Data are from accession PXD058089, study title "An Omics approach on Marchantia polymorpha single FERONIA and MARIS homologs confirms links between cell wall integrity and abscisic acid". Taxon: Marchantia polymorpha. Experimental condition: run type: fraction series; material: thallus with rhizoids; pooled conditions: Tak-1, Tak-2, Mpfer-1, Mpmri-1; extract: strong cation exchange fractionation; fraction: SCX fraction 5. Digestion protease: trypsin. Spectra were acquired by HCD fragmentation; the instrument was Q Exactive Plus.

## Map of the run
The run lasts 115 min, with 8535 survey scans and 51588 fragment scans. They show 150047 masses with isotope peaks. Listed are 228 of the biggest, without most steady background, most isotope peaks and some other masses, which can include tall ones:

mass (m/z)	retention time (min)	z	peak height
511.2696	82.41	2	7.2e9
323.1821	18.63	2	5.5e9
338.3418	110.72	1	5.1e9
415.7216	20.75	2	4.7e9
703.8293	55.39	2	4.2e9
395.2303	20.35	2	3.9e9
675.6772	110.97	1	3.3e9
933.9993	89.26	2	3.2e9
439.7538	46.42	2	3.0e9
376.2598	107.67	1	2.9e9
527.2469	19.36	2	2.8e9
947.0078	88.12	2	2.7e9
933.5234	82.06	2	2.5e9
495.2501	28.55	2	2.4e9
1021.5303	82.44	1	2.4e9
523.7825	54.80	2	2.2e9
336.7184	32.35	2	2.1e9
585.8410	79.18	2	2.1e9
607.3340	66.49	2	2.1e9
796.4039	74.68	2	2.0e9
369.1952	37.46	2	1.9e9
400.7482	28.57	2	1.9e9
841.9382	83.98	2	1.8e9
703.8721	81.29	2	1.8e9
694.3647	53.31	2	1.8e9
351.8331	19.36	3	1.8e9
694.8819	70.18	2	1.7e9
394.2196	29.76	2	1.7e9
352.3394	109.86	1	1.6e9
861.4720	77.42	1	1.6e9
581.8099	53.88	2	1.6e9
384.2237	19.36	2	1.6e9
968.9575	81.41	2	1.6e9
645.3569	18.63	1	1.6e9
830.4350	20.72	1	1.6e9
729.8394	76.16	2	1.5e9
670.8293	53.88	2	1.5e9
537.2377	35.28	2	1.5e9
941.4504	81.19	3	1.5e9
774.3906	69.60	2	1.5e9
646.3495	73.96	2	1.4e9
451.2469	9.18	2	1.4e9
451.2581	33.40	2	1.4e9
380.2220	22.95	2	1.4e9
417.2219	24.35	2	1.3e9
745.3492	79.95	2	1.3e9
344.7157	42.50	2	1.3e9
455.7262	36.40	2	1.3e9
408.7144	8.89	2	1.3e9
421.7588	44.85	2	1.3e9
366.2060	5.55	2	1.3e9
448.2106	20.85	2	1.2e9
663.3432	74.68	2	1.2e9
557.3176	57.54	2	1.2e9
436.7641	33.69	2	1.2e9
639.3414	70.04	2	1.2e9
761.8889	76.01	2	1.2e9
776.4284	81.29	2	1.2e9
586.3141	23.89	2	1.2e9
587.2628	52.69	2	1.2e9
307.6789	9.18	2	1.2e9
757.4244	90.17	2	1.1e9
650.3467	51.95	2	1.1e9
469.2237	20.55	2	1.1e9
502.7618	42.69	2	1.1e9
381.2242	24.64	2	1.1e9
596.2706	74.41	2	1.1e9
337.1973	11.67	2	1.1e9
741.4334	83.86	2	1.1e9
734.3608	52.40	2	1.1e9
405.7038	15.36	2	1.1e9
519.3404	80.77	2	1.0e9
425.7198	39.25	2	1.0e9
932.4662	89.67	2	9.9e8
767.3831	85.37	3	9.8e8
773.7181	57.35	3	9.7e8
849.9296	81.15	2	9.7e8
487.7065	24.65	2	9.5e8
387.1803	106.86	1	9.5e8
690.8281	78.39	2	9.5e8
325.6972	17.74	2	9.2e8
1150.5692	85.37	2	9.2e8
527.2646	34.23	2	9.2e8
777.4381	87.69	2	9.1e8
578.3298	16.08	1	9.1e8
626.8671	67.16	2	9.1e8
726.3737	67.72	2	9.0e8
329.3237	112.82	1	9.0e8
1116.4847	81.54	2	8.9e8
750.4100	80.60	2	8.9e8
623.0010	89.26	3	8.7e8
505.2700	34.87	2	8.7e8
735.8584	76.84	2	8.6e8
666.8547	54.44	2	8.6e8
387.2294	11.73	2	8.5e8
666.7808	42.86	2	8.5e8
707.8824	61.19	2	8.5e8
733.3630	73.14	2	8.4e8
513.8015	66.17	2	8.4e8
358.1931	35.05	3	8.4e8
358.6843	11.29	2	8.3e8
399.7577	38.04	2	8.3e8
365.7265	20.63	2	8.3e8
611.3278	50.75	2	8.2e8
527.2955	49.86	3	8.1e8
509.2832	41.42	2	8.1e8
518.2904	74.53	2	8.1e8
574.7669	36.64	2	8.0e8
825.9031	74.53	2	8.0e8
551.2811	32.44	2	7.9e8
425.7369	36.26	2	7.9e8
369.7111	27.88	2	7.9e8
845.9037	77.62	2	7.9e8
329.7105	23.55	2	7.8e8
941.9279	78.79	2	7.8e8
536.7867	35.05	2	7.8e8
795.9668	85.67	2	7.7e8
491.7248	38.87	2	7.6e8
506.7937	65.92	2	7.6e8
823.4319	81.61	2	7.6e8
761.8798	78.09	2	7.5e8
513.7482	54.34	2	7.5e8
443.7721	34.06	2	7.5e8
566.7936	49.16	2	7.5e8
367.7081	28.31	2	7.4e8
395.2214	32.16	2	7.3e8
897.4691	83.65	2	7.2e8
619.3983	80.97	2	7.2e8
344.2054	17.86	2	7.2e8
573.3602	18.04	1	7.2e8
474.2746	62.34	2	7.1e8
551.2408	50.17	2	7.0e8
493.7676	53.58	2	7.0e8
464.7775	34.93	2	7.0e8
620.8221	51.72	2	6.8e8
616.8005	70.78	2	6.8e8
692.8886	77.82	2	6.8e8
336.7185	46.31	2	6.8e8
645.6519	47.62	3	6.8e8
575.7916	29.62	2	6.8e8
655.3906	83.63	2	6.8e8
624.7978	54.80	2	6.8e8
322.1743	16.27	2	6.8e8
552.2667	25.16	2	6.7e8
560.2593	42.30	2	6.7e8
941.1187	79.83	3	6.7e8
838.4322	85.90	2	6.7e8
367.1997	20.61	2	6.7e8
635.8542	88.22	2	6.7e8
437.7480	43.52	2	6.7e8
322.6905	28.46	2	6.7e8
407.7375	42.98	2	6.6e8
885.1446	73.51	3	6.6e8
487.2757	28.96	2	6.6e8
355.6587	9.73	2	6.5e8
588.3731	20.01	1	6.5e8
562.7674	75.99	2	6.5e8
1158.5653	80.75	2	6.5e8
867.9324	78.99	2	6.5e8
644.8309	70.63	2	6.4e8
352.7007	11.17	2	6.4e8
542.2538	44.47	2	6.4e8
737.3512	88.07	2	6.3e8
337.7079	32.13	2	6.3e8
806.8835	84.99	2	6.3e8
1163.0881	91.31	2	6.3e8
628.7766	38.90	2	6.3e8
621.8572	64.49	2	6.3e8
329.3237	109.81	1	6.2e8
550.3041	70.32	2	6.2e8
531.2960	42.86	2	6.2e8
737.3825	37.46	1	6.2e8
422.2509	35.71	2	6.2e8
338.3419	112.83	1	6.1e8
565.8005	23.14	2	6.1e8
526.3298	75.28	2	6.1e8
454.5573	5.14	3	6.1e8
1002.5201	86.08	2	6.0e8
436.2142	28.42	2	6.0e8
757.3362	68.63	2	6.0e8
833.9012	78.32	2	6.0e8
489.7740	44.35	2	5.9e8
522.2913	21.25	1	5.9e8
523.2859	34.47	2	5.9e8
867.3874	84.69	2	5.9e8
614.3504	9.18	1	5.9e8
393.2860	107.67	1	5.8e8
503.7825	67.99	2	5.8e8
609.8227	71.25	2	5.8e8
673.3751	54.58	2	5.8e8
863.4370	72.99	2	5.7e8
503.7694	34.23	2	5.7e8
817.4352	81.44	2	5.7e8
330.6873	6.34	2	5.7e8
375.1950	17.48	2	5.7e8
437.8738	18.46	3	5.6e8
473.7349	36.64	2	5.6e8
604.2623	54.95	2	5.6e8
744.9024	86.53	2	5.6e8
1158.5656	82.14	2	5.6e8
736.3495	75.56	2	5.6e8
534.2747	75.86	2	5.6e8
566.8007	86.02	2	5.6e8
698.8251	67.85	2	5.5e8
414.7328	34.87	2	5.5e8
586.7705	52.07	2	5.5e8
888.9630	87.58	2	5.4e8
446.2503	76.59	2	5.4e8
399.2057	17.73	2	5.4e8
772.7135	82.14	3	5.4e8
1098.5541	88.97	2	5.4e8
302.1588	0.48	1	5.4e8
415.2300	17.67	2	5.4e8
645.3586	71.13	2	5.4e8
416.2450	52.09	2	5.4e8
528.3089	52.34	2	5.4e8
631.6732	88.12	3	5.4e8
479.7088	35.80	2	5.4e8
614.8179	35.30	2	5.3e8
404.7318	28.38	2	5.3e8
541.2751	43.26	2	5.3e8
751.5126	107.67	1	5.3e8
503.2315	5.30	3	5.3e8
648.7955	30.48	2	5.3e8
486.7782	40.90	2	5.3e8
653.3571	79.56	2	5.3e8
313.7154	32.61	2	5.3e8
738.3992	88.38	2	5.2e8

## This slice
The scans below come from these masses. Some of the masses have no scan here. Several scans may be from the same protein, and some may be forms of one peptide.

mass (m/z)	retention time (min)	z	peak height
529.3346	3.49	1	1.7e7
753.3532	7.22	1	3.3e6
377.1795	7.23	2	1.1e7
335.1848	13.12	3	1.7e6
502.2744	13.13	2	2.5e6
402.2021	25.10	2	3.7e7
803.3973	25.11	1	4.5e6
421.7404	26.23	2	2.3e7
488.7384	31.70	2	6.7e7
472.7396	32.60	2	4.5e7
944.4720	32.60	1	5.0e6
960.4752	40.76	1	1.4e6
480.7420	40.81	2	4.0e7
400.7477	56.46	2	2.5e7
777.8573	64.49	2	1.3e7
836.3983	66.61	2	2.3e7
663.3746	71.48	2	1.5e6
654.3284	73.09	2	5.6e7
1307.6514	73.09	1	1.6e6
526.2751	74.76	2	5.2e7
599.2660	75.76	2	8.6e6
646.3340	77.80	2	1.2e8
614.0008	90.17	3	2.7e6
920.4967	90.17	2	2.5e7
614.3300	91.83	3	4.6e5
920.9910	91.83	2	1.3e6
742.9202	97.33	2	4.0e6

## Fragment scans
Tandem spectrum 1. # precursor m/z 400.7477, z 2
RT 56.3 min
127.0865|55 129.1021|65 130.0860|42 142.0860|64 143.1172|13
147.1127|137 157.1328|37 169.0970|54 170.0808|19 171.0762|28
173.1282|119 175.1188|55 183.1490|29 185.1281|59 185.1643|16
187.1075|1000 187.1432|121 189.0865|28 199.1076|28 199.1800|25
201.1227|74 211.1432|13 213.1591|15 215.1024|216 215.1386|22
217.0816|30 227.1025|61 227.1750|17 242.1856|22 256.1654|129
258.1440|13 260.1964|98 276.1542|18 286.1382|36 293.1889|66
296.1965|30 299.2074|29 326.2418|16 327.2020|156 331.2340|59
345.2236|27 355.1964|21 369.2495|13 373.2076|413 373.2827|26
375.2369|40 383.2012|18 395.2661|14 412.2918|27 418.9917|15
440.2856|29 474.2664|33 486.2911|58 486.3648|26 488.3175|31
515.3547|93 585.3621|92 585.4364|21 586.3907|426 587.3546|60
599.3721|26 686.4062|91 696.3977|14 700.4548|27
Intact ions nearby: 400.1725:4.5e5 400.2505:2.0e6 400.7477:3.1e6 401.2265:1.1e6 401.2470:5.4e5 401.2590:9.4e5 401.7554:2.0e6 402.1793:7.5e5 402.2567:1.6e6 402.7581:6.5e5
Proposed sequence: DVALAALK - 55%
From: NAD(P)-binding domain-containing protein (AXG93_3242s1160, A0A176WHX4), if the peptide is right
Peak identities:
129.1021 → y1-H2O
130.0860 → y1-NH3
147.1127 → y1
157.1328 → int AL-CO
185.1281 → int AL
187.1075 → a2
215.1024 → b2
242.1856 → y2-H2O
256.1654 → int ALA
258.1440 → a3
260.1964 → y2
286.1382 → b3
327.2020 → int ALAA
331.2340 → y3
369.2495 → int LAAL
515.3547 → y5
586.3907 → y6
Another precursor seems to contribute: TDVILLK, 2+, precursor 401.26. Ions: b2 217.0816, y3 373.2827, y4 486.3648, y5 585.4364, y6 700.4548

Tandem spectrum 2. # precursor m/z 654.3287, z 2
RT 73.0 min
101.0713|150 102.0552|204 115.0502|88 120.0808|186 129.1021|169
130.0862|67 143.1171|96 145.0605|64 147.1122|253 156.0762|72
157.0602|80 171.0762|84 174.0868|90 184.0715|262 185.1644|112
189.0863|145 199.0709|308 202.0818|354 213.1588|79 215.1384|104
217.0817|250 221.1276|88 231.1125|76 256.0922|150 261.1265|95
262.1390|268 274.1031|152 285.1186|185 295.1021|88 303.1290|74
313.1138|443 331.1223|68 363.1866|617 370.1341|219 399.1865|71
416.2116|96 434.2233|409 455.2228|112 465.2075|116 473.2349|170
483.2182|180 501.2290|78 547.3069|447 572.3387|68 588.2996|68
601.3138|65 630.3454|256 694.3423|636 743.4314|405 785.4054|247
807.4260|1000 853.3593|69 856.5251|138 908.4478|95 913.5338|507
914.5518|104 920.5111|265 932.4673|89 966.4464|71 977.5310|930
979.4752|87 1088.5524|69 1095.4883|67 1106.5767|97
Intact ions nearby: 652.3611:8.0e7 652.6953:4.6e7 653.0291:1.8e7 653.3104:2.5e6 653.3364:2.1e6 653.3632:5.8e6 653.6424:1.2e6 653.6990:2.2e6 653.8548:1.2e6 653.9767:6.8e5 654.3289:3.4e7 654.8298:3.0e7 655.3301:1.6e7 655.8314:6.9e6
Proposed sequence: GGSEGLLM(ox)LATDK - 99%
From: L-ascorbate peroxidase (AXG93_4773s1240, A0A176WKK7)
Peak identities:
102.0552 → E immonium
115.0502 → b2
129.1021 → y1-H2O
130.0862 → y1-NH3
145.0605 → int GS
147.1122 → y1
174.0868 → a3
184.0715 → b3-H2O
189.0863 → int SE-CO
199.0709 → int SE-H2O
202.0818 → b3
217.0817 → int SE
256.0922 → int GSE-H2O
261.1265 → int LM(ox)
262.1390 → y2
274.1031 → int GSE
303.1290 → a4
313.1138 → b4-H2O
331.1223 → b4
363.1866 → y3
370.1341 → b5-H2O
416.2116 → y4-H2O
434.2233 → y4
473.2349 → a6
483.2182 → b6-H2O
501.2290 → b6
547.3069 → y5
588.2996 → y11-H2O^2
630.3454 → y6-CH4SO
694.3423 → y6
743.4314 → y7-CH4SO
807.4260 → y7
913.5338 → y9-CH4SO
920.5111 → y8
977.5310 → y9
1106.5767 → y10

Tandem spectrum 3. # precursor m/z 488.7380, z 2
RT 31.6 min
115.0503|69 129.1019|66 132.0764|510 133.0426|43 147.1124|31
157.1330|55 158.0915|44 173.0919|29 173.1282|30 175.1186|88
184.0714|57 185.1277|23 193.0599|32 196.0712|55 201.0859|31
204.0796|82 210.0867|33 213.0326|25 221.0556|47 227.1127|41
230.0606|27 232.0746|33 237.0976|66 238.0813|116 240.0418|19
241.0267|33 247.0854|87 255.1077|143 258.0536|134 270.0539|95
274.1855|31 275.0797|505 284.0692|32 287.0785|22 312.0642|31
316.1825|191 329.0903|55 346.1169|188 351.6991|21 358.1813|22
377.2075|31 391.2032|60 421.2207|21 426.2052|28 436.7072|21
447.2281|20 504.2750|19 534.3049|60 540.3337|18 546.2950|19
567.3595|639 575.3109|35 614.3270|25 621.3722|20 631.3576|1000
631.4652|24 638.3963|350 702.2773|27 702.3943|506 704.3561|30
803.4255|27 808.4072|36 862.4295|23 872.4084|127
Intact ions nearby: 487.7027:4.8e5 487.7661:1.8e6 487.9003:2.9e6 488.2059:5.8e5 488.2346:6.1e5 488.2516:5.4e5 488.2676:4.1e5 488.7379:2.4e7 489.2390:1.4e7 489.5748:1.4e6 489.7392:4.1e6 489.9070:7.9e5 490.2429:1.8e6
Proposed sequence: NC(cam)APLM(ox)VR - 99%
From: L-ascorbate peroxidase (AXG93_4773s1240, A0A176WKK7)
Peak identities:
133.0426 → C(cam) immonium
158.0915 → y1-NH3
175.1186 → y1
204.0796 → int C(cam)A-CO
232.0746 → int C(cam)A
247.0854 → a2
258.0536 → b2-NH3
274.1855 → y2
275.0797 → b2
316.1825 → y5^2
329.0903 → b3-NH3
346.1169 → b3
351.6991 → y6^2
358.1813 → int PLM(ox)
421.2207 → y3
534.3049 → y4
567.3595 → y5-CH4SO
614.3270 → y5-NH3
631.3576 → y5
638.3963 → y6-CH4SO
702.3943 → y6
862.4295 → y7

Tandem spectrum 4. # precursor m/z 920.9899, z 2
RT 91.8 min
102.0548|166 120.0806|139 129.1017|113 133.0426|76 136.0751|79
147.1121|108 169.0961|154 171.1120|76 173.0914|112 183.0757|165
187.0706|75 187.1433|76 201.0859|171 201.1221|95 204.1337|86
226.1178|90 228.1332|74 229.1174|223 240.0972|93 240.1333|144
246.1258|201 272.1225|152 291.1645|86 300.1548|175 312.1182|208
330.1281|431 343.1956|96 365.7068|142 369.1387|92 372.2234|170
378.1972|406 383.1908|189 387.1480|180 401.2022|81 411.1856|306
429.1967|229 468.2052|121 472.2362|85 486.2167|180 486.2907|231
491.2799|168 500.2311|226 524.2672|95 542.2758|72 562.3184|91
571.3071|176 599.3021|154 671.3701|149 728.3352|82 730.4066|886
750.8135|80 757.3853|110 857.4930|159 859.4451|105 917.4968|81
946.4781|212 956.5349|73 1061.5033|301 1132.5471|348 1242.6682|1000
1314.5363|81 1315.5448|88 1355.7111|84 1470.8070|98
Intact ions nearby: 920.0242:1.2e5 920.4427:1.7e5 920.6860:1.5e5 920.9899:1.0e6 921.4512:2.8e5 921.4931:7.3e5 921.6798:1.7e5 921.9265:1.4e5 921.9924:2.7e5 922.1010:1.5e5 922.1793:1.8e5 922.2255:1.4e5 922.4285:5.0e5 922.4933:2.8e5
Proposed sequence: VN(deam)GVDIPLDFVGQPLEK - 95%
From: NAD(P)-binding domain-containing protein (AXG93_3242s1160, A0A176WHX4)
Peak identities:
102.0548 → E immonium
120.0806 → F immonium
129.1017 → y1-H2O
147.1121 → y1
272.1225 → b3
387.1480 → int N(deam)GVD
468.2052 → b5-H2O
486.2167 → b5
486.2907 → y4
571.3071 → a6
599.3021 → b6
671.3701 → y6
917.4968 → y8
1242.6682 → y11

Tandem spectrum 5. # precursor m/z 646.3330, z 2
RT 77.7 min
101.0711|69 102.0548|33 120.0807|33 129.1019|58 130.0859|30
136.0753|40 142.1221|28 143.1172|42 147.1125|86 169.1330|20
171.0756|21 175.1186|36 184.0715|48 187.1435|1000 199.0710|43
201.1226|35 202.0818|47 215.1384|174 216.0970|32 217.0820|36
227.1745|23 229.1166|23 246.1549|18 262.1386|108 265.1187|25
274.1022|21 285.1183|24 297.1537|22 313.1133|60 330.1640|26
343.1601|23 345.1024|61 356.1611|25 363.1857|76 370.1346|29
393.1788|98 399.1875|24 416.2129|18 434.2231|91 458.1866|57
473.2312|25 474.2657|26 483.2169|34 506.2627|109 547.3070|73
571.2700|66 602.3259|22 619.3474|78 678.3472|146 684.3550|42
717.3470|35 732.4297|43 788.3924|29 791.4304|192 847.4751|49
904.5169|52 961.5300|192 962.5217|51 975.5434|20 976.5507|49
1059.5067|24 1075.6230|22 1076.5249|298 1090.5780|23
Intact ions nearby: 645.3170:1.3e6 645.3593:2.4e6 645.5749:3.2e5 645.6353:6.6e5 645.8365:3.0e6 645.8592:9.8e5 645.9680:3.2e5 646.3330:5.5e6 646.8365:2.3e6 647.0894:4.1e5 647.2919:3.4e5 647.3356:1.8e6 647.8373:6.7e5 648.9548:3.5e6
Against scan 2, this peptide measures about 15.99 Da lighter. Recurring here: scan 2's b3, y1, y2, y3, y4 and y5. Shifted by that mass: that scan's y6 to 678.3472, y7 to 791.4304, y8 to 904.5169, y9 to 961.5300, y10 to 1090.5780.
Proposed sequence: GGSEGLLMLATDK - 99%
From: L-ascorbate peroxidase (AXG93_4773s1240, A0A176WKK7)
Peak identities:
102.0548 → E immonium
129.1019 → y1-H2O
130.0859 → y1-NH3
147.1125 → y1
184.0715 → b3-H2O
202.0818 → b3
262.1386 → y2
274.1022 → int GSE
313.1133 → b4-H2O
363.1857 → y3
370.1346 → b5-H2O
416.2129 → y4-H2O
434.2231 → y4
483.2169 → b6-H2O
547.3070 → y5
678.3472 → y6
791.4304 → y7
904.5169 → y8
961.5300 → y9
1090.5780 → y10

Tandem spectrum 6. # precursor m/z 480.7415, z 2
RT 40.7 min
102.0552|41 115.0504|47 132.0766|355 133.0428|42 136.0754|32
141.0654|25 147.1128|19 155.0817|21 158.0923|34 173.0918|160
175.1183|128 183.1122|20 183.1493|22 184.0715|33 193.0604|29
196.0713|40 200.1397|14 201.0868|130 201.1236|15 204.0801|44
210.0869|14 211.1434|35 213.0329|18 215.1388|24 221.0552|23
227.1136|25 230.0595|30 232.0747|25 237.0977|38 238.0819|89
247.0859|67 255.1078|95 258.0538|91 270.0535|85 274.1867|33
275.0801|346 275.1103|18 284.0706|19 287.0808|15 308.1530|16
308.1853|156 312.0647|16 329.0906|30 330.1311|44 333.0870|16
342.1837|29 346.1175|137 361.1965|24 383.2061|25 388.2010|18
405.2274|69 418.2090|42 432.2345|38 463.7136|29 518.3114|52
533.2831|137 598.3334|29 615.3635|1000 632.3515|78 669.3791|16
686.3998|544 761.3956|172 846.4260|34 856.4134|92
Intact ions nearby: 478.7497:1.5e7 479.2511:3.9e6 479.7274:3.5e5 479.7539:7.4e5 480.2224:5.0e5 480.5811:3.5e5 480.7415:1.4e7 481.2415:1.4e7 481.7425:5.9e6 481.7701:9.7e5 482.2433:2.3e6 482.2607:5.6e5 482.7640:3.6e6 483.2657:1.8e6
Relative to scan 3, this peptide measures about 15.99 Da lighter. The peaks in common include that scan's b2, b3, y1 and y2. Moved by the same mass, divided by the ion's charge: scan 3's y3 to 405.2274, y4 to 518.3114, y5 to 615.3635, y5^2 to 308.1853, y6 to 686.3998.
Proposed sequence: NC(cam)APLMVR - 99%
From: L-ascorbate peroxidase (AXG93_4773s1240, A0A176WKK7)
Peak identities:
133.0428 → C(cam) immonium
158.0923 → y1-NH3
175.1183 → y1
183.1493 → int PL-CO
204.0801 → int C(cam)A-CO
211.1434 → int PL
232.0747 → int C(cam)A
247.0859 → a2
258.0538 → b2-NH3
274.1867 → y2
275.0801 → b2
308.1853 → y5^2
329.0906 → b3-NH3
342.1837 → int PLM
346.1175 → b3
388.2010 → y3-NH3
405.2274 → y3
518.3114 → y4
598.3334 → y5-NH3
615.3635 → y5
669.3791 → y6-NH3
686.3998 → y6
846.4260 → y7

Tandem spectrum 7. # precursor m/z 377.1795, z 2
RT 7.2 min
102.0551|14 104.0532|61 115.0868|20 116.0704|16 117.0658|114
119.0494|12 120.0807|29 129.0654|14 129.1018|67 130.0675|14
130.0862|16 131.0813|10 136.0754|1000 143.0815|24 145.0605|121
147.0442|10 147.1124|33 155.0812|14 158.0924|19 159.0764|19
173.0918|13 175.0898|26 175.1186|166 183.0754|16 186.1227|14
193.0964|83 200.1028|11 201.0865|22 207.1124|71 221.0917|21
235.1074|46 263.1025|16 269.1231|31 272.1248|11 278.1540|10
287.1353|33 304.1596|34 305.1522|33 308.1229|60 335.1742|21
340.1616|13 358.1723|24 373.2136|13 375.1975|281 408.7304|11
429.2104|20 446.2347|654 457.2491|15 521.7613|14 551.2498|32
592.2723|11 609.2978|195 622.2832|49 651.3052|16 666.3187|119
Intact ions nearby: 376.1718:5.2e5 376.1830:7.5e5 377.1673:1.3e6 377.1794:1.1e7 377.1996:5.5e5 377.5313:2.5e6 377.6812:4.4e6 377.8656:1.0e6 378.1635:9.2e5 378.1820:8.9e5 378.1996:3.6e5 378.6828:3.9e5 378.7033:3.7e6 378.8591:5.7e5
Proposed sequence: SGYAAER - 99%
From: Rhodanese domain-containing protein (AXG93_2175s1820, A0A176W6B4)
Peak identities:
102.0551 → E immonium
115.0868 → int AA-CO
117.0658 → a2
136.0754 → Y immonium
143.0815 → int AA
145.0605 → b2
158.0924 → y1-NH3
173.0918 → int AE-CO
175.1186 → y1
183.0754 → int AE-H2O
193.0964 → int GY-CO
201.0865 → int AE
207.1124 → int YA-CO
221.0917 → int GY
235.1074 → int YA
272.1248 → int AAE
287.1353 → y2-NH3
304.1596 → y2
305.1522 → y5^2
308.1229 → b3
358.1723 → y3-NH3
375.1975 → y3
429.2104 → y4-NH3
446.2347 → y4
592.2723 → y5-NH3
609.2978 → y5
666.3187 → y6

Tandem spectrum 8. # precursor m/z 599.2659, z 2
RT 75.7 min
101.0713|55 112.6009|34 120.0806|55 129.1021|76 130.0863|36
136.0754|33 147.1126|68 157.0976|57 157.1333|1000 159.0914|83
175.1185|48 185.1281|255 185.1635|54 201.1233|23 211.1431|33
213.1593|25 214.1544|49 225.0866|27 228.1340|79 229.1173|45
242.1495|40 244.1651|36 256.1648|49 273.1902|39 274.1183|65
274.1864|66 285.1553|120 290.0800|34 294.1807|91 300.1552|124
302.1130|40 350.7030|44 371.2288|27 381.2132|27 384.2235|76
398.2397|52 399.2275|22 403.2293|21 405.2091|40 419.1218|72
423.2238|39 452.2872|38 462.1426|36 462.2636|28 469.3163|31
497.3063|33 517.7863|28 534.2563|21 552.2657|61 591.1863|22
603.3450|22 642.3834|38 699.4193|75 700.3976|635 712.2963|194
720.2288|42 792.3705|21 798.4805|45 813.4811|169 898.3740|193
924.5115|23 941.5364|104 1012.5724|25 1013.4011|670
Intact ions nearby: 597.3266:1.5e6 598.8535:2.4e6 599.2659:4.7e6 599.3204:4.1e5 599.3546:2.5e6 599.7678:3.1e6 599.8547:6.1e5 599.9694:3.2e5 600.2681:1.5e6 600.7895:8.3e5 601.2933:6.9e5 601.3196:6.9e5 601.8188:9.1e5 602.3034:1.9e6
Proposed sequence: AIDWC(cam)EEFK - 99%
From: L-ascorbate peroxidase (AXG93_4773s1240, A0A176WKK7)
Peak identities:
120.0806 → F immonium
129.1021 → y1-H2O
130.0863 → y1-NH3
147.1126 → y1
157.1333 → a2
159.0914 → W immonium
185.1281 → b2
201.1233 → int ID-CO
229.1173 → int ID
274.1183 → int DW-CO
290.0800 → int C(cam)E
294.1807 → y2
300.1552 → b3
302.1130 → int DW
405.2091 → y3-H2O
419.1218 → int C(cam)EE
423.2238 → y3
462.1426 → int DWC(cam)
534.2563 → y4-H2O
552.2657 → y4
591.1863 → int DWC(cam)E
712.2963 → y5
898.3740 → y6
1013.4011 → y7
Another precursor seems to contribute: VGVQLPTVEVR, 2+, precursor 598.85. Ions: b2 157.0976, y1 175.1185, b3 256.1648, y2 274.1864, b4 384.2235, y3 403.2293, b5 497.3063, y5 603.3450, y6 700.3976, y7 813.4811, y8 941.5364

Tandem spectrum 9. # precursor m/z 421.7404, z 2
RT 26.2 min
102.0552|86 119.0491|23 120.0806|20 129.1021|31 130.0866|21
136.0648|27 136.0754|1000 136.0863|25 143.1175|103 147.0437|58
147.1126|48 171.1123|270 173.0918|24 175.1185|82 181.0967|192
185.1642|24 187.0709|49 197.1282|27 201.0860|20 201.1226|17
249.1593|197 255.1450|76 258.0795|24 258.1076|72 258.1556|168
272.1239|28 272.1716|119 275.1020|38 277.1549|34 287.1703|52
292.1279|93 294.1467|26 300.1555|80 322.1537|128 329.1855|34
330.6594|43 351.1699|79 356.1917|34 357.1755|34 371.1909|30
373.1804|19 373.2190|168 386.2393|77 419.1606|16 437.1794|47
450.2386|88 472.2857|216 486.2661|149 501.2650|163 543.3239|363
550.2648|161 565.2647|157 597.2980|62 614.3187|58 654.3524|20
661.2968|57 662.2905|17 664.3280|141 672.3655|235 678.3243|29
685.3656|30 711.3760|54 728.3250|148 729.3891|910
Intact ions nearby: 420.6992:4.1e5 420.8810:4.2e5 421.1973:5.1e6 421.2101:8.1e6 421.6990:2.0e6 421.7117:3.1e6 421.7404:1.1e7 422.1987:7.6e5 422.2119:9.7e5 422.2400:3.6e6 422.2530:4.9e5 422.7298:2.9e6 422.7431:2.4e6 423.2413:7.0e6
Proposed sequence: IGEAVTPR - 99%
From: proline--tRNA ligase (AXG93_2145s1010, A0A176W001)
Peak identities:
102.0552 → E immonium
143.1175 → a2
171.1123 → b2
175.1185 → y1
255.1450 → y2-NH3
258.1076 → int GEA
272.1716 → y2
300.1555 → b3
356.1917 → y3-NH3
357.1755 → int GEAV
371.1909 → b4
373.2190 → y3
472.2857 → y4
543.3239 → y5
654.3524 → y6-H2O
672.3655 → y6
711.3760 → y7-H2O
729.3891 → y7
Another precursor seems to contribute: IYDVGM(ox)K, 2+, precursor 421.21. Ions: y1 147.1126, b2 277.1549, y2 294.1467, y3 351.1699, y4 450.2386, y5 565.2647, y6 728.3250

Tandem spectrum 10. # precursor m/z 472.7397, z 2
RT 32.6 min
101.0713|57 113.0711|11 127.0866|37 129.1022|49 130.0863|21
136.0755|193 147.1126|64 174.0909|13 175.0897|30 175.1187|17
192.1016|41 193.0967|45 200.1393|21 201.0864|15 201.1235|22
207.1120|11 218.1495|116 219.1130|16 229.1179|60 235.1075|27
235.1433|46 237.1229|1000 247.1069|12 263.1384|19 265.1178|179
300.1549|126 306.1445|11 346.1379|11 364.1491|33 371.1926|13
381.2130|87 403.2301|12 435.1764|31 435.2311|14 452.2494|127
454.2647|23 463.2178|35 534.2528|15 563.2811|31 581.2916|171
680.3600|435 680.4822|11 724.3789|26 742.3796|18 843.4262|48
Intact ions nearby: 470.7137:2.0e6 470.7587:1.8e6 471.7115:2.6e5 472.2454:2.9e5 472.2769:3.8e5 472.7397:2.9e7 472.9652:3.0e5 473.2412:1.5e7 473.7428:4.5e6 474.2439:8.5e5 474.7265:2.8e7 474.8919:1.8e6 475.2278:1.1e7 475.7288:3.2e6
Proposed sequence: TYVEAYAK - 99%
From: L-ascorbate peroxidase (AXG93_4773s1240, A0A176WKK7)
Peak identities:
129.1022 → y1-H2O
130.0863 → y1-NH3
136.0755 → Y immonium
147.1126 → y1
200.1393 → y2-H2O
201.0864 → int EA
201.1235 → y2-NH3
207.1120 → int AY-CO
218.1495 → y2
229.1179 → int VE
235.1075 → int AY
235.1433 → int YV-CO
237.1229 → a2
247.1069 → b2-H2O
263.1384 → int YV
265.1178 → b2
300.1549 → int VEA
306.1445 → int AYA
346.1379 → int EAY-H2O
364.1491 → int EAY
381.2130 → y3
452.2494 → y4
463.2178 → int YVEA
563.2811 → y5-H2O
581.2916 → y5
680.3600 → y6
843.4262 → y7

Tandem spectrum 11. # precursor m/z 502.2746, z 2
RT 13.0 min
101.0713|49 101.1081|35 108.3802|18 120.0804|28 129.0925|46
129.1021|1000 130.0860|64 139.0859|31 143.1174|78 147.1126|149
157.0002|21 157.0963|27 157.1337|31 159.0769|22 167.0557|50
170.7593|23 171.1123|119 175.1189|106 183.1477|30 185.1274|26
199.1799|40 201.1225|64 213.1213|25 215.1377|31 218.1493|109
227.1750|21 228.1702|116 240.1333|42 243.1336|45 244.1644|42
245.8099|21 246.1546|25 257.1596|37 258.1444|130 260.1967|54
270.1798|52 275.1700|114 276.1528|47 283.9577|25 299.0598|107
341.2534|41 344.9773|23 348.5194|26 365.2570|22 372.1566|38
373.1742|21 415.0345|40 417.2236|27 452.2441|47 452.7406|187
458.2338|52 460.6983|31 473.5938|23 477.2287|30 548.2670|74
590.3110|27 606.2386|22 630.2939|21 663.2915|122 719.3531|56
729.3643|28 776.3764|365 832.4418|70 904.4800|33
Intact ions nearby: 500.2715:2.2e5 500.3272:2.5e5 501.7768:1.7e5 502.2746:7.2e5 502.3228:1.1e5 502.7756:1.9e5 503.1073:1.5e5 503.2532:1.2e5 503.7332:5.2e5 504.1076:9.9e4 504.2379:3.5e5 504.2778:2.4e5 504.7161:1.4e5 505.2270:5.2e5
Proposed sequence: VKLDASDQK - 99%
From: proline--tRNA ligase (AXG93_2145s1010, A0A176W001)
Peak identities:
101.0713 → Q immonium
101.1081 → K immonium
129.1021 → y1-H2O
130.0860 → y1-NH3
147.1126 → y1
228.1702 → b2
257.1596 → y2-H2O
258.1444 → y2-NH3
275.1700 → y2
341.2534 → b3
373.1742 → y3-NH3
452.7406 → y8^2
477.2287 → y4
548.2670 → y5
663.2915 → y6
776.3764 → y7
904.4800 → y8

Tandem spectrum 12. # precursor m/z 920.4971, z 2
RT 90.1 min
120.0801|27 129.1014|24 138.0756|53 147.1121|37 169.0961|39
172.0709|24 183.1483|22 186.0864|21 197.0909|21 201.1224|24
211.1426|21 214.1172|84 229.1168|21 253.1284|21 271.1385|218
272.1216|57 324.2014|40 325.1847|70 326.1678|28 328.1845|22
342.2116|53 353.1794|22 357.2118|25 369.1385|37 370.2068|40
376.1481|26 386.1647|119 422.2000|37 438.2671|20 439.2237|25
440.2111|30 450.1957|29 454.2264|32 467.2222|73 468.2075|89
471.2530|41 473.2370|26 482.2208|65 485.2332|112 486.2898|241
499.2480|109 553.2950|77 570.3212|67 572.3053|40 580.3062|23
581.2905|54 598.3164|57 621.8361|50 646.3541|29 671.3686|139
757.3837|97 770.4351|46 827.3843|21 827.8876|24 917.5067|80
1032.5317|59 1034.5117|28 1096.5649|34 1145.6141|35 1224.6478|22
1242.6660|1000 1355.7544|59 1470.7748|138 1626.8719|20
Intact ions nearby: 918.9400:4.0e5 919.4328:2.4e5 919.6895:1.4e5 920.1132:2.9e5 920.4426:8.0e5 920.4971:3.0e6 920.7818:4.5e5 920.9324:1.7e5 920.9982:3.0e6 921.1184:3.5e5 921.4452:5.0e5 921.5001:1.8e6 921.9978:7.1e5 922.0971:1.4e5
Relative to scan 4, this peptide measures about 0.99 Da lighter. The peaks in common include scan 4's y1, y4, y6, y8 and y11. Moved by the same mass: that scan's b3 to 271.1385, b5 to 485.2332, b6 to 598.3164.
Proposed sequence: VNGVDIPLDFVGQPLEK - 98%
From: NAD(P)-binding domain-containing protein (AXG93_3242s1160, A0A176WHX4)
Peak identities:
120.0801 → F immonium
129.1014 → y1-H2O
147.1121 → y1
172.0709 → int NG
183.1483 → int IP-CO
186.0864 → int GQ
197.0909 → b2-NH3
201.1224 → int DI-CO
211.1426 → int IP
214.1172 → b2
229.1168 → int DI
253.1284 → b3-H2O
271.1385 → b3
272.1216 → int GVD
326.1678 → int DIP
328.1845 → int VDI
342.2116 → a4
353.1794 → b4-NH3
370.2068 → b4
386.1647 → int NGVD
467.2222 → b5-H2O
468.2075 → b5-NH3
473.2370 → int PLDF
485.2332 → b5
486.2898 → y4
570.3212 → a6
572.3053 → int PLDFV
580.3062 → b6-H2O
581.2905 → b6-NH3
598.3164 → b6
621.8361 → y11^2
671.3686 → y6
770.4351 → y7
917.5067 → y8
1032.5317 → y9
1145.6141 → y10
1224.6478 → y11-H2O
1242.6660 → y11
1355.7544 → y12
1470.7748 → y13
1626.8719 → y15

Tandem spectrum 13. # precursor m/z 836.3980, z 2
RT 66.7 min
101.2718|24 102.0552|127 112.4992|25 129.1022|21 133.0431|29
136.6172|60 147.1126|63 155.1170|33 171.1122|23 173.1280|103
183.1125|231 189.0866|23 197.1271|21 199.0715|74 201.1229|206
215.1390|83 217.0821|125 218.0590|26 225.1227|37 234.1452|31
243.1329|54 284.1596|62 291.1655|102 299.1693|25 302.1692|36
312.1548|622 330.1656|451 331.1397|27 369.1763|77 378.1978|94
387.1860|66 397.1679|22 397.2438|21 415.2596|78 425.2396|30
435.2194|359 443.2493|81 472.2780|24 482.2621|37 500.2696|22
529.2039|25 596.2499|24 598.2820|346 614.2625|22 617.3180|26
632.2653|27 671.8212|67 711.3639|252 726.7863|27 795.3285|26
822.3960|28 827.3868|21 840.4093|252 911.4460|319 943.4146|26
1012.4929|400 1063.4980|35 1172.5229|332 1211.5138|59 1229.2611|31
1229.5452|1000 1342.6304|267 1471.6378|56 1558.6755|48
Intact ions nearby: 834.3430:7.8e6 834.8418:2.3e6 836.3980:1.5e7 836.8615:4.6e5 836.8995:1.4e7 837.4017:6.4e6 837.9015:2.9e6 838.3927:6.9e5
Proposed sequence: LSELGC(cam)TAELYGSGSK - 99%
From: L-ascorbate peroxidase (AXG93_4773s1240, A0A176WKK7)
Peak identities:
102.0552 → E immonium
129.1022 → y1-H2O
133.0431 → C(cam) immonium
147.1126 → y1
171.1122 → int LG
173.1280 → a2
183.1125 → b2-H2O
189.0866 → int SE-CO
199.0715 → int SE-H2O
201.1229 → b2
215.1390 → int EL-CO
217.0821 → int SE
218.0590 → int GC(cam)
225.1227 → int EL-H2O
234.1452 → y2
243.1329 → int EL
291.1655 → y3
302.1692 → a3
312.1548 → b3-H2O
330.1656 → b3
378.1978 → y4
387.1860 → int SELG
425.2396 → b4-H2O
435.2194 → y5
443.2493 → b4
472.2780 → a5
482.2621 → b5-H2O
500.2696 → b5
598.2820 → y6
671.8212 → y13^2
711.3639 → y7
822.3960 → y8-H2O
827.3868 → parent-H2O^2
840.4093 → y8
911.4460 → y9
943.4146 → b9-H2O
1012.4929 → y10
1172.5229 → y11
1229.5452 → y12
1342.6304 → y13

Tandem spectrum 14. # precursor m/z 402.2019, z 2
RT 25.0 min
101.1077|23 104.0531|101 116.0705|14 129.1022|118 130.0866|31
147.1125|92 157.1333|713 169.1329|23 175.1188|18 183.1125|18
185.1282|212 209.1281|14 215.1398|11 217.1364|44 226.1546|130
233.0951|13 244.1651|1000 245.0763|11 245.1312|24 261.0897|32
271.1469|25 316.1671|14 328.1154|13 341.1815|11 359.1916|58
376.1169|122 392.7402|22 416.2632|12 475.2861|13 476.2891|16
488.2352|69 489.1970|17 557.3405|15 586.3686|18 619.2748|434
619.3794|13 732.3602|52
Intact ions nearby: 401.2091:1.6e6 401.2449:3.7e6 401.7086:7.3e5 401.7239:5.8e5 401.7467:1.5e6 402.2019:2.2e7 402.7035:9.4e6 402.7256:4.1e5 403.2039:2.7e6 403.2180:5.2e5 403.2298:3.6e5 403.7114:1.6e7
Proposed sequence: ALMEDPK - 99%
From: L-ascorbate peroxidase (AXG93_4773s1240, A0A176WKK7)
Peak identities:
101.1077 → K immonium
104.0531 → M immonium
129.1022 → y1-H2O
130.0866 → y1-NH3
147.1125 → y1
157.1333 → a2
185.1282 → b2
217.1364 → int LM-CO
226.1546 → y2-H2O
233.0951 → int ME-CO
244.1651 → y2
245.0763 → int ED
245.1312 → int LM
261.0897 → int ME
316.1671 → b3
341.1815 → y3-H2O
359.1916 → y3
376.1169 → int MED
488.2352 → y4
489.1970 → int LMED
619.2748 → y5
732.3602 → y6

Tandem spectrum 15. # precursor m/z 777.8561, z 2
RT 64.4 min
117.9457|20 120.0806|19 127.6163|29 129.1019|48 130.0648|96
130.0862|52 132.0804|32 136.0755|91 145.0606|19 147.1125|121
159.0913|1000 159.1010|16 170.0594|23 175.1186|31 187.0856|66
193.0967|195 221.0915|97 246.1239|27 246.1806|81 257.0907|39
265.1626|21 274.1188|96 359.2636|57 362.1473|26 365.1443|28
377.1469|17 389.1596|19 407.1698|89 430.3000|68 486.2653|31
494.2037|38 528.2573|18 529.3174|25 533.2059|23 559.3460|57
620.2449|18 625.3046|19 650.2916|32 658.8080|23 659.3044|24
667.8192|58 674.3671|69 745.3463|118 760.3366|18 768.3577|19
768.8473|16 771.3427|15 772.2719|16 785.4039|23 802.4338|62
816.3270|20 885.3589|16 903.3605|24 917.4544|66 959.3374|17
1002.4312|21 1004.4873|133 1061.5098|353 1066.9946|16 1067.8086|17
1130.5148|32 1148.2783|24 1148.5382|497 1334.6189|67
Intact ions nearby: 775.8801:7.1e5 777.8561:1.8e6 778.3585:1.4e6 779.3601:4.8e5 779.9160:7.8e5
Proposed sequence: GYWSGSDQDEALVK - 99%
From: proline--tRNA ligase (AXG93_2145s1010, A0A176W001)
Peak identities:
129.1019 → y1-H2O
130.0862 → y1-NH3
136.0755 → Y immonium
145.0606 → int SG
147.1125 → y1
159.0913 → W immonium
193.0967 → a2
221.0915 → b2
246.1239 → int WS-CO
246.1806 → y2
274.1188 → int WS
359.2636 → y3
389.1596 → b3-H2O
407.1698 → b3
430.3000 → y4
494.2037 → b4
559.3460 → y5
620.2449 → b6-H2O
658.8080 → y12-H2O^2
659.3044 → y12-NH3^2
667.8192 → y12^2
674.3671 → y6
768.8473 → parent-H2O^2
785.4039 → y7-NH3
802.4338 → y7
917.4544 → y8
1004.4873 → y9
1061.5098 → y10
1148.5382 → y11
1334.6189 → y12

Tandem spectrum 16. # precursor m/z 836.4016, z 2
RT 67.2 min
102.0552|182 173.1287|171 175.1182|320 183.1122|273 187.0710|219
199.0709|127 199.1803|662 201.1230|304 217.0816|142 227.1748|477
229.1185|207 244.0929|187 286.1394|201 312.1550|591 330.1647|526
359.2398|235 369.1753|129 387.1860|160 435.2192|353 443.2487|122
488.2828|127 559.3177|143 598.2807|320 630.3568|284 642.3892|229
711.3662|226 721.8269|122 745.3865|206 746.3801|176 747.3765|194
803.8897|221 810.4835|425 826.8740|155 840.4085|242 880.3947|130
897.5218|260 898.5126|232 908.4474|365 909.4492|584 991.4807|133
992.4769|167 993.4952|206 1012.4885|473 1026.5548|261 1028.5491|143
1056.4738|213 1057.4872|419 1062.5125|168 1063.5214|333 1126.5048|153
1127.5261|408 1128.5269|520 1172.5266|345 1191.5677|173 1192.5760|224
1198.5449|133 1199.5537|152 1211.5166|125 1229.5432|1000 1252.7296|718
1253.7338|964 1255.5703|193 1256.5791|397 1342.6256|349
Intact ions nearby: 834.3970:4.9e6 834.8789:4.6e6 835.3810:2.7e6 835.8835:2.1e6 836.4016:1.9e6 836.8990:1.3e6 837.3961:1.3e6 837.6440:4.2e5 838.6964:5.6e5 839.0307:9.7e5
The same precursor as scan 13. Recurring here: that scan's y5, y6, y7, y8, y10, y11, y12 and y13.
Proposed sequence: LSELGC(cam)TAELYGSGSK - 99%
From: L-ascorbate peroxidase (AXG93_4773s1240, A0A176WKK7)
Peak identities:
102.0552 → E immonium
173.1287 → a2
183.1122 → b2-H2O
201.1230 → b2
312.1550 → b3-H2O
330.1647 → b3
387.1860 → int SELG
435.2192 → y5
443.2487 → b4
598.2807 → y6
711.3662 → y7
840.4085 → y8
1012.4885 → y10
1172.5266 → y11
1229.5432 → y12
1342.6256 → y13

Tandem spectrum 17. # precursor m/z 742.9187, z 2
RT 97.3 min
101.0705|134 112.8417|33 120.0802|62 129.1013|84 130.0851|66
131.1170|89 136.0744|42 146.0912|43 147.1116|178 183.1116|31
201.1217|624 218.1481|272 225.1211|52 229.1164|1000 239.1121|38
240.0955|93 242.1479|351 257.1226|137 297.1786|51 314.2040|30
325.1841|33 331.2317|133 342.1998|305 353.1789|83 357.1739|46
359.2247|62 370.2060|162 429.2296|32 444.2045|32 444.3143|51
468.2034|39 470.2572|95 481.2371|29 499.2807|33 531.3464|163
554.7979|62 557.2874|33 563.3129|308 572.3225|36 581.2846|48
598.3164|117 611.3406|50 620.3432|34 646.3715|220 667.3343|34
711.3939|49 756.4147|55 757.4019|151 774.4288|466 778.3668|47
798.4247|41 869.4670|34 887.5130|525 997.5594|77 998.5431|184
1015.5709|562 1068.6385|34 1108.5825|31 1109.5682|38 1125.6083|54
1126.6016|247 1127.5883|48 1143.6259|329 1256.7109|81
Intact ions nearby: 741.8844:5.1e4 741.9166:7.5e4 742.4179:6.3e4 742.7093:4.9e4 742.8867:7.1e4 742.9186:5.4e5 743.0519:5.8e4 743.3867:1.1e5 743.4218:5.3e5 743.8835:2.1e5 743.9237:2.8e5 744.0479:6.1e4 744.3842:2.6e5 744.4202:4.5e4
Proposed sequence: DLLQQIQDSLLAK - 99%
From: proline--tRNA ligase (AXG93_2145s1010, A0A176W001)
Peak identities:
101.0705 → Q immonium
129.1013 → y1-H2O
130.0851 → y1-NH3
147.1116 → y1
201.1217 → a2
218.1481 → y2
229.1164 → b2
242.1479 → int LQ
257.1226 → int QQ
314.2040 → a3
331.2317 → y3
342.1998 → b3
357.1739 → int IQD
370.2060 → int LQQ
429.2296 → int DSLL
444.2045 → int IQDS
444.3143 → y4
470.2572 → b4
499.2807 → y9-H2O^2
531.3464 → y5
563.3129 → y10-H2O^2
572.3225 → y10^2
581.2846 → b5-NH3
598.3164 → b5
620.3432 → y11-NH3^2
646.3715 → y6
711.3939 → b6
756.4147 → y7-H2O
757.4019 → y7-NH3
774.4288 → y7
887.5130 → y8
997.5594 → y9-H2O
998.5431 → y9-NH3
1015.5709 → y9
1125.6083 → y10-H2O
1126.6016 → y10-NH3
1143.6259 → y10
1256.7109 → y11

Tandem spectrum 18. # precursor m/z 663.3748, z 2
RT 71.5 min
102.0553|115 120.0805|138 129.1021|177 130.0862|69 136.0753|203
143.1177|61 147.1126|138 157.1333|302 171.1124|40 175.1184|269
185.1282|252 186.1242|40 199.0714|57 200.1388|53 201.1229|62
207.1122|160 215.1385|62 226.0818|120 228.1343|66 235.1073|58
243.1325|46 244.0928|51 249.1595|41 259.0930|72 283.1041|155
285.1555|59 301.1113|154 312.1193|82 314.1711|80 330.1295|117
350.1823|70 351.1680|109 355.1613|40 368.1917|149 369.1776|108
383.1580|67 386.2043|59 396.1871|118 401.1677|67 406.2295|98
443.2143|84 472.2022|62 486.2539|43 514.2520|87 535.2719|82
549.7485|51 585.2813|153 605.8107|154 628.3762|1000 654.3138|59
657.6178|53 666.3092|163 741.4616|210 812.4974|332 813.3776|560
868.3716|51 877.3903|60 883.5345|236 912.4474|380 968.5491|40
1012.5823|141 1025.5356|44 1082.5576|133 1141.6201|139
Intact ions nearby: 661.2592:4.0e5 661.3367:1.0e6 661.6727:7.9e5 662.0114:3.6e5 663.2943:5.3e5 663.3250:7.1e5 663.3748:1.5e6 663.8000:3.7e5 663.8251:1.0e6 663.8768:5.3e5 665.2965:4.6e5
Proposed sequence: AIEEAAIPVVTGR - 99%
From: proline--tRNA ligase (AXG93_2145s1010, A0A176W001)
Peak identities:
102.0553 → E immonium
157.1333 → a2
175.1184 → y1
185.1282 → b2
312.1193 → int EEA-H2O
314.1711 → b3
330.1295 → int EEA
401.1677 → int EEAA
443.2143 → b4
486.2539 → a5
514.2520 → b5
585.2813 → b6
628.3762 → y6
741.4616 → y7
812.4974 → y8
883.5345 → y9
1012.5823 → y10
1141.6201 → y11

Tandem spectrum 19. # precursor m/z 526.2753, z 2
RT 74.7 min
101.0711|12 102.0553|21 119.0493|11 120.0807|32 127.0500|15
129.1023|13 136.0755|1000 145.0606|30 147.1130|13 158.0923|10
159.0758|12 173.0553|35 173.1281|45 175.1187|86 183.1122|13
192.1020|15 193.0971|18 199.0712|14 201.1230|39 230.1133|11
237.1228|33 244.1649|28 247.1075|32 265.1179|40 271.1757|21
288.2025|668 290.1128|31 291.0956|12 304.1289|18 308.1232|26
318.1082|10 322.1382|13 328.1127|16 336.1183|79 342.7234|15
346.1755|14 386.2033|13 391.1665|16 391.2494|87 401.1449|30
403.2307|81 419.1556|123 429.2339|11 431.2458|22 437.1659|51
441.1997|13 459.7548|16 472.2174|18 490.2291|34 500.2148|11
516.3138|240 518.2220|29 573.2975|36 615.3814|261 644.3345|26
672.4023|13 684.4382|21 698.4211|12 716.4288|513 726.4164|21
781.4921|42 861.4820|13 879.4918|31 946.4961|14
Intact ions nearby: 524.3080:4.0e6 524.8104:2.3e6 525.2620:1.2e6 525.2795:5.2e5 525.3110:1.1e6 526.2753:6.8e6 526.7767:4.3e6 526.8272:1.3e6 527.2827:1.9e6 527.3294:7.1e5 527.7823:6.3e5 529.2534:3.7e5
Proposed sequence: DGYTVLDIR - 99%
From: Rhodanese domain-containing protein (AXG93_2175s1820, A0A176W6B4)
Peak identities:
136.0755 → Y immonium
145.0606 → a2
158.0923 → y1-NH3
173.0553 → b2
173.1281 → int TV-CO
175.1187 → y1
183.1122 → int TV-H2O
201.1230 → int TV
237.1228 → int YT-CO
247.1075 → int YT-H2O
265.1179 → int YT
271.1757 → y2-NH3
288.2025 → y2
304.1289 → int GYT-H2O
308.1232 → a3
318.1082 → b3-H2O
322.1382 → int GYT
336.1183 → b3
386.2033 → y3-NH3
403.2307 → y3
419.1556 → b4-H2O
429.2339 → int TVLD
431.2458 → y7-H2O^2
437.1659 → b4
459.7548 → y8-H2O^2
516.3138 → y4
518.2220 → b5-H2O
615.3814 → y5
698.4211 → y6-H2O
716.4288 → y6
861.4820 → y7-H2O
879.4918 → y7

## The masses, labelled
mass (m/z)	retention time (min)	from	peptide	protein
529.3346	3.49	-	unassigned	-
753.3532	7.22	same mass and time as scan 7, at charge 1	SGYAAER	Rhodanese domain-containing protein (A0A176W6B4)
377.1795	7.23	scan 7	SGYAAER	Rhodanese domain-containing protein (A0A176W6B4)
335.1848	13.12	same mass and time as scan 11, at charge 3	VKLDASDQK	proline--tRNA ligase (A0A176W001)
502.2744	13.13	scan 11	VKLDASDQK	proline--tRNA ligase (A0A176W001)
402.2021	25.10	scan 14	ALMEDPK	L-ascorbate peroxidase (A0A176WKK7)
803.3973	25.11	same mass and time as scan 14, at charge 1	ALMEDPK	L-ascorbate peroxidase (A0A176WKK7)
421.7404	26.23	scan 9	IGEAVTPR	proline--tRNA ligase (A0A176W001)
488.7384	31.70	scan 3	NC(cam)APLM(ox)VR	L-ascorbate peroxidase (A0A176WKK7)
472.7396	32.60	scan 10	TYVEAYAK	L-ascorbate peroxidase (A0A176WKK7)
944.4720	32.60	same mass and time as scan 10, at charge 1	TYVEAYAK	L-ascorbate peroxidase (A0A176WKK7)
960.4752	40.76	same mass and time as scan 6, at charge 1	NC(cam)APLMVR	L-ascorbate peroxidase (A0A176WKK7)
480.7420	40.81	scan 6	NC(cam)APLMVR	L-ascorbate peroxidase (A0A176WKK7)
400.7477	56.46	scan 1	DVALAALK (uncertain)	NAD(P)-binding domain-containing protein (A0A176WHX4), if the peptide is right
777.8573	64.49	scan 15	GYWSGSDQDEALVK	proline--tRNA ligase (A0A176W001)
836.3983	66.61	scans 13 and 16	LSELGC(cam)TAELYGSGSK	L-ascorbate peroxidase (A0A176WKK7)
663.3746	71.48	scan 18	AIEEAAIPVVTGR	proline--tRNA ligase (A0A176W001)
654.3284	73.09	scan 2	GGSEGLLM(ox)LATDK	L-ascorbate peroxidase (A0A176WKK7)
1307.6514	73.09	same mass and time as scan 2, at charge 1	GGSEGLLM(ox)LATDK	L-ascorbate peroxidase (A0A176WKK7)
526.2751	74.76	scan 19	DGYTVLDIR	Rhodanese domain-containing protein (A0A176W6B4)
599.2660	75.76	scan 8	AIDWC(cam)EEFK	L-ascorbate peroxidase (A0A176WKK7)
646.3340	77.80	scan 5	GGSEGLLMLATDK	L-ascorbate peroxidase (A0A176WKK7)
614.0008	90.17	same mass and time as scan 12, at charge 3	VNGVDIPLDFVGQPLEK	NAD(P)-binding domain-containing protein (A0A176WHX4)
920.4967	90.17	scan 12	VNGVDIPLDFVGQPLEK	NAD(P)-binding domain-containing protein (A0A176WHX4)
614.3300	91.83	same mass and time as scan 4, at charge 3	VN(deam)GVDIPLDFVGQPLEK	NAD(P)-binding domain-containing protein (A0A176WHX4)
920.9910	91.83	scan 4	VN(deam)GVDIPLDFVGQPLEK	NAD(P)-binding domain-containing protein (A0A176WHX4)
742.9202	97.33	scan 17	DLLQQIQDSLLAK	proline--tRNA ligase (A0A176W001)

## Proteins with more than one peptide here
- Scans 2, 3, 5, 6, 8, 10, 13, 14 and 16: 6 peptides of L-ascorbate peroxidase (AXG93_4773s1240, A0A176WKK7). These scans cover residues 103-110, 149-157, 268-287, 290-297 and 313-328 of its 369 residues.
- Scans 7 and 19: 2 peptides of Rhodanese domain-containing protein (AXG93_2175s1820, A0A176W6B4). These scans cover residues 121-129 and 209-215 of its 291 residues.
- Scans 9, 11, 15, 17 and 18: 5 peptides of proline--tRNA ligase (AXG93_2145s1010, A0A176W001). These scans cover residues 91-98, 274-286, 411-419, 477-489 and 519-532 of its 570 residues.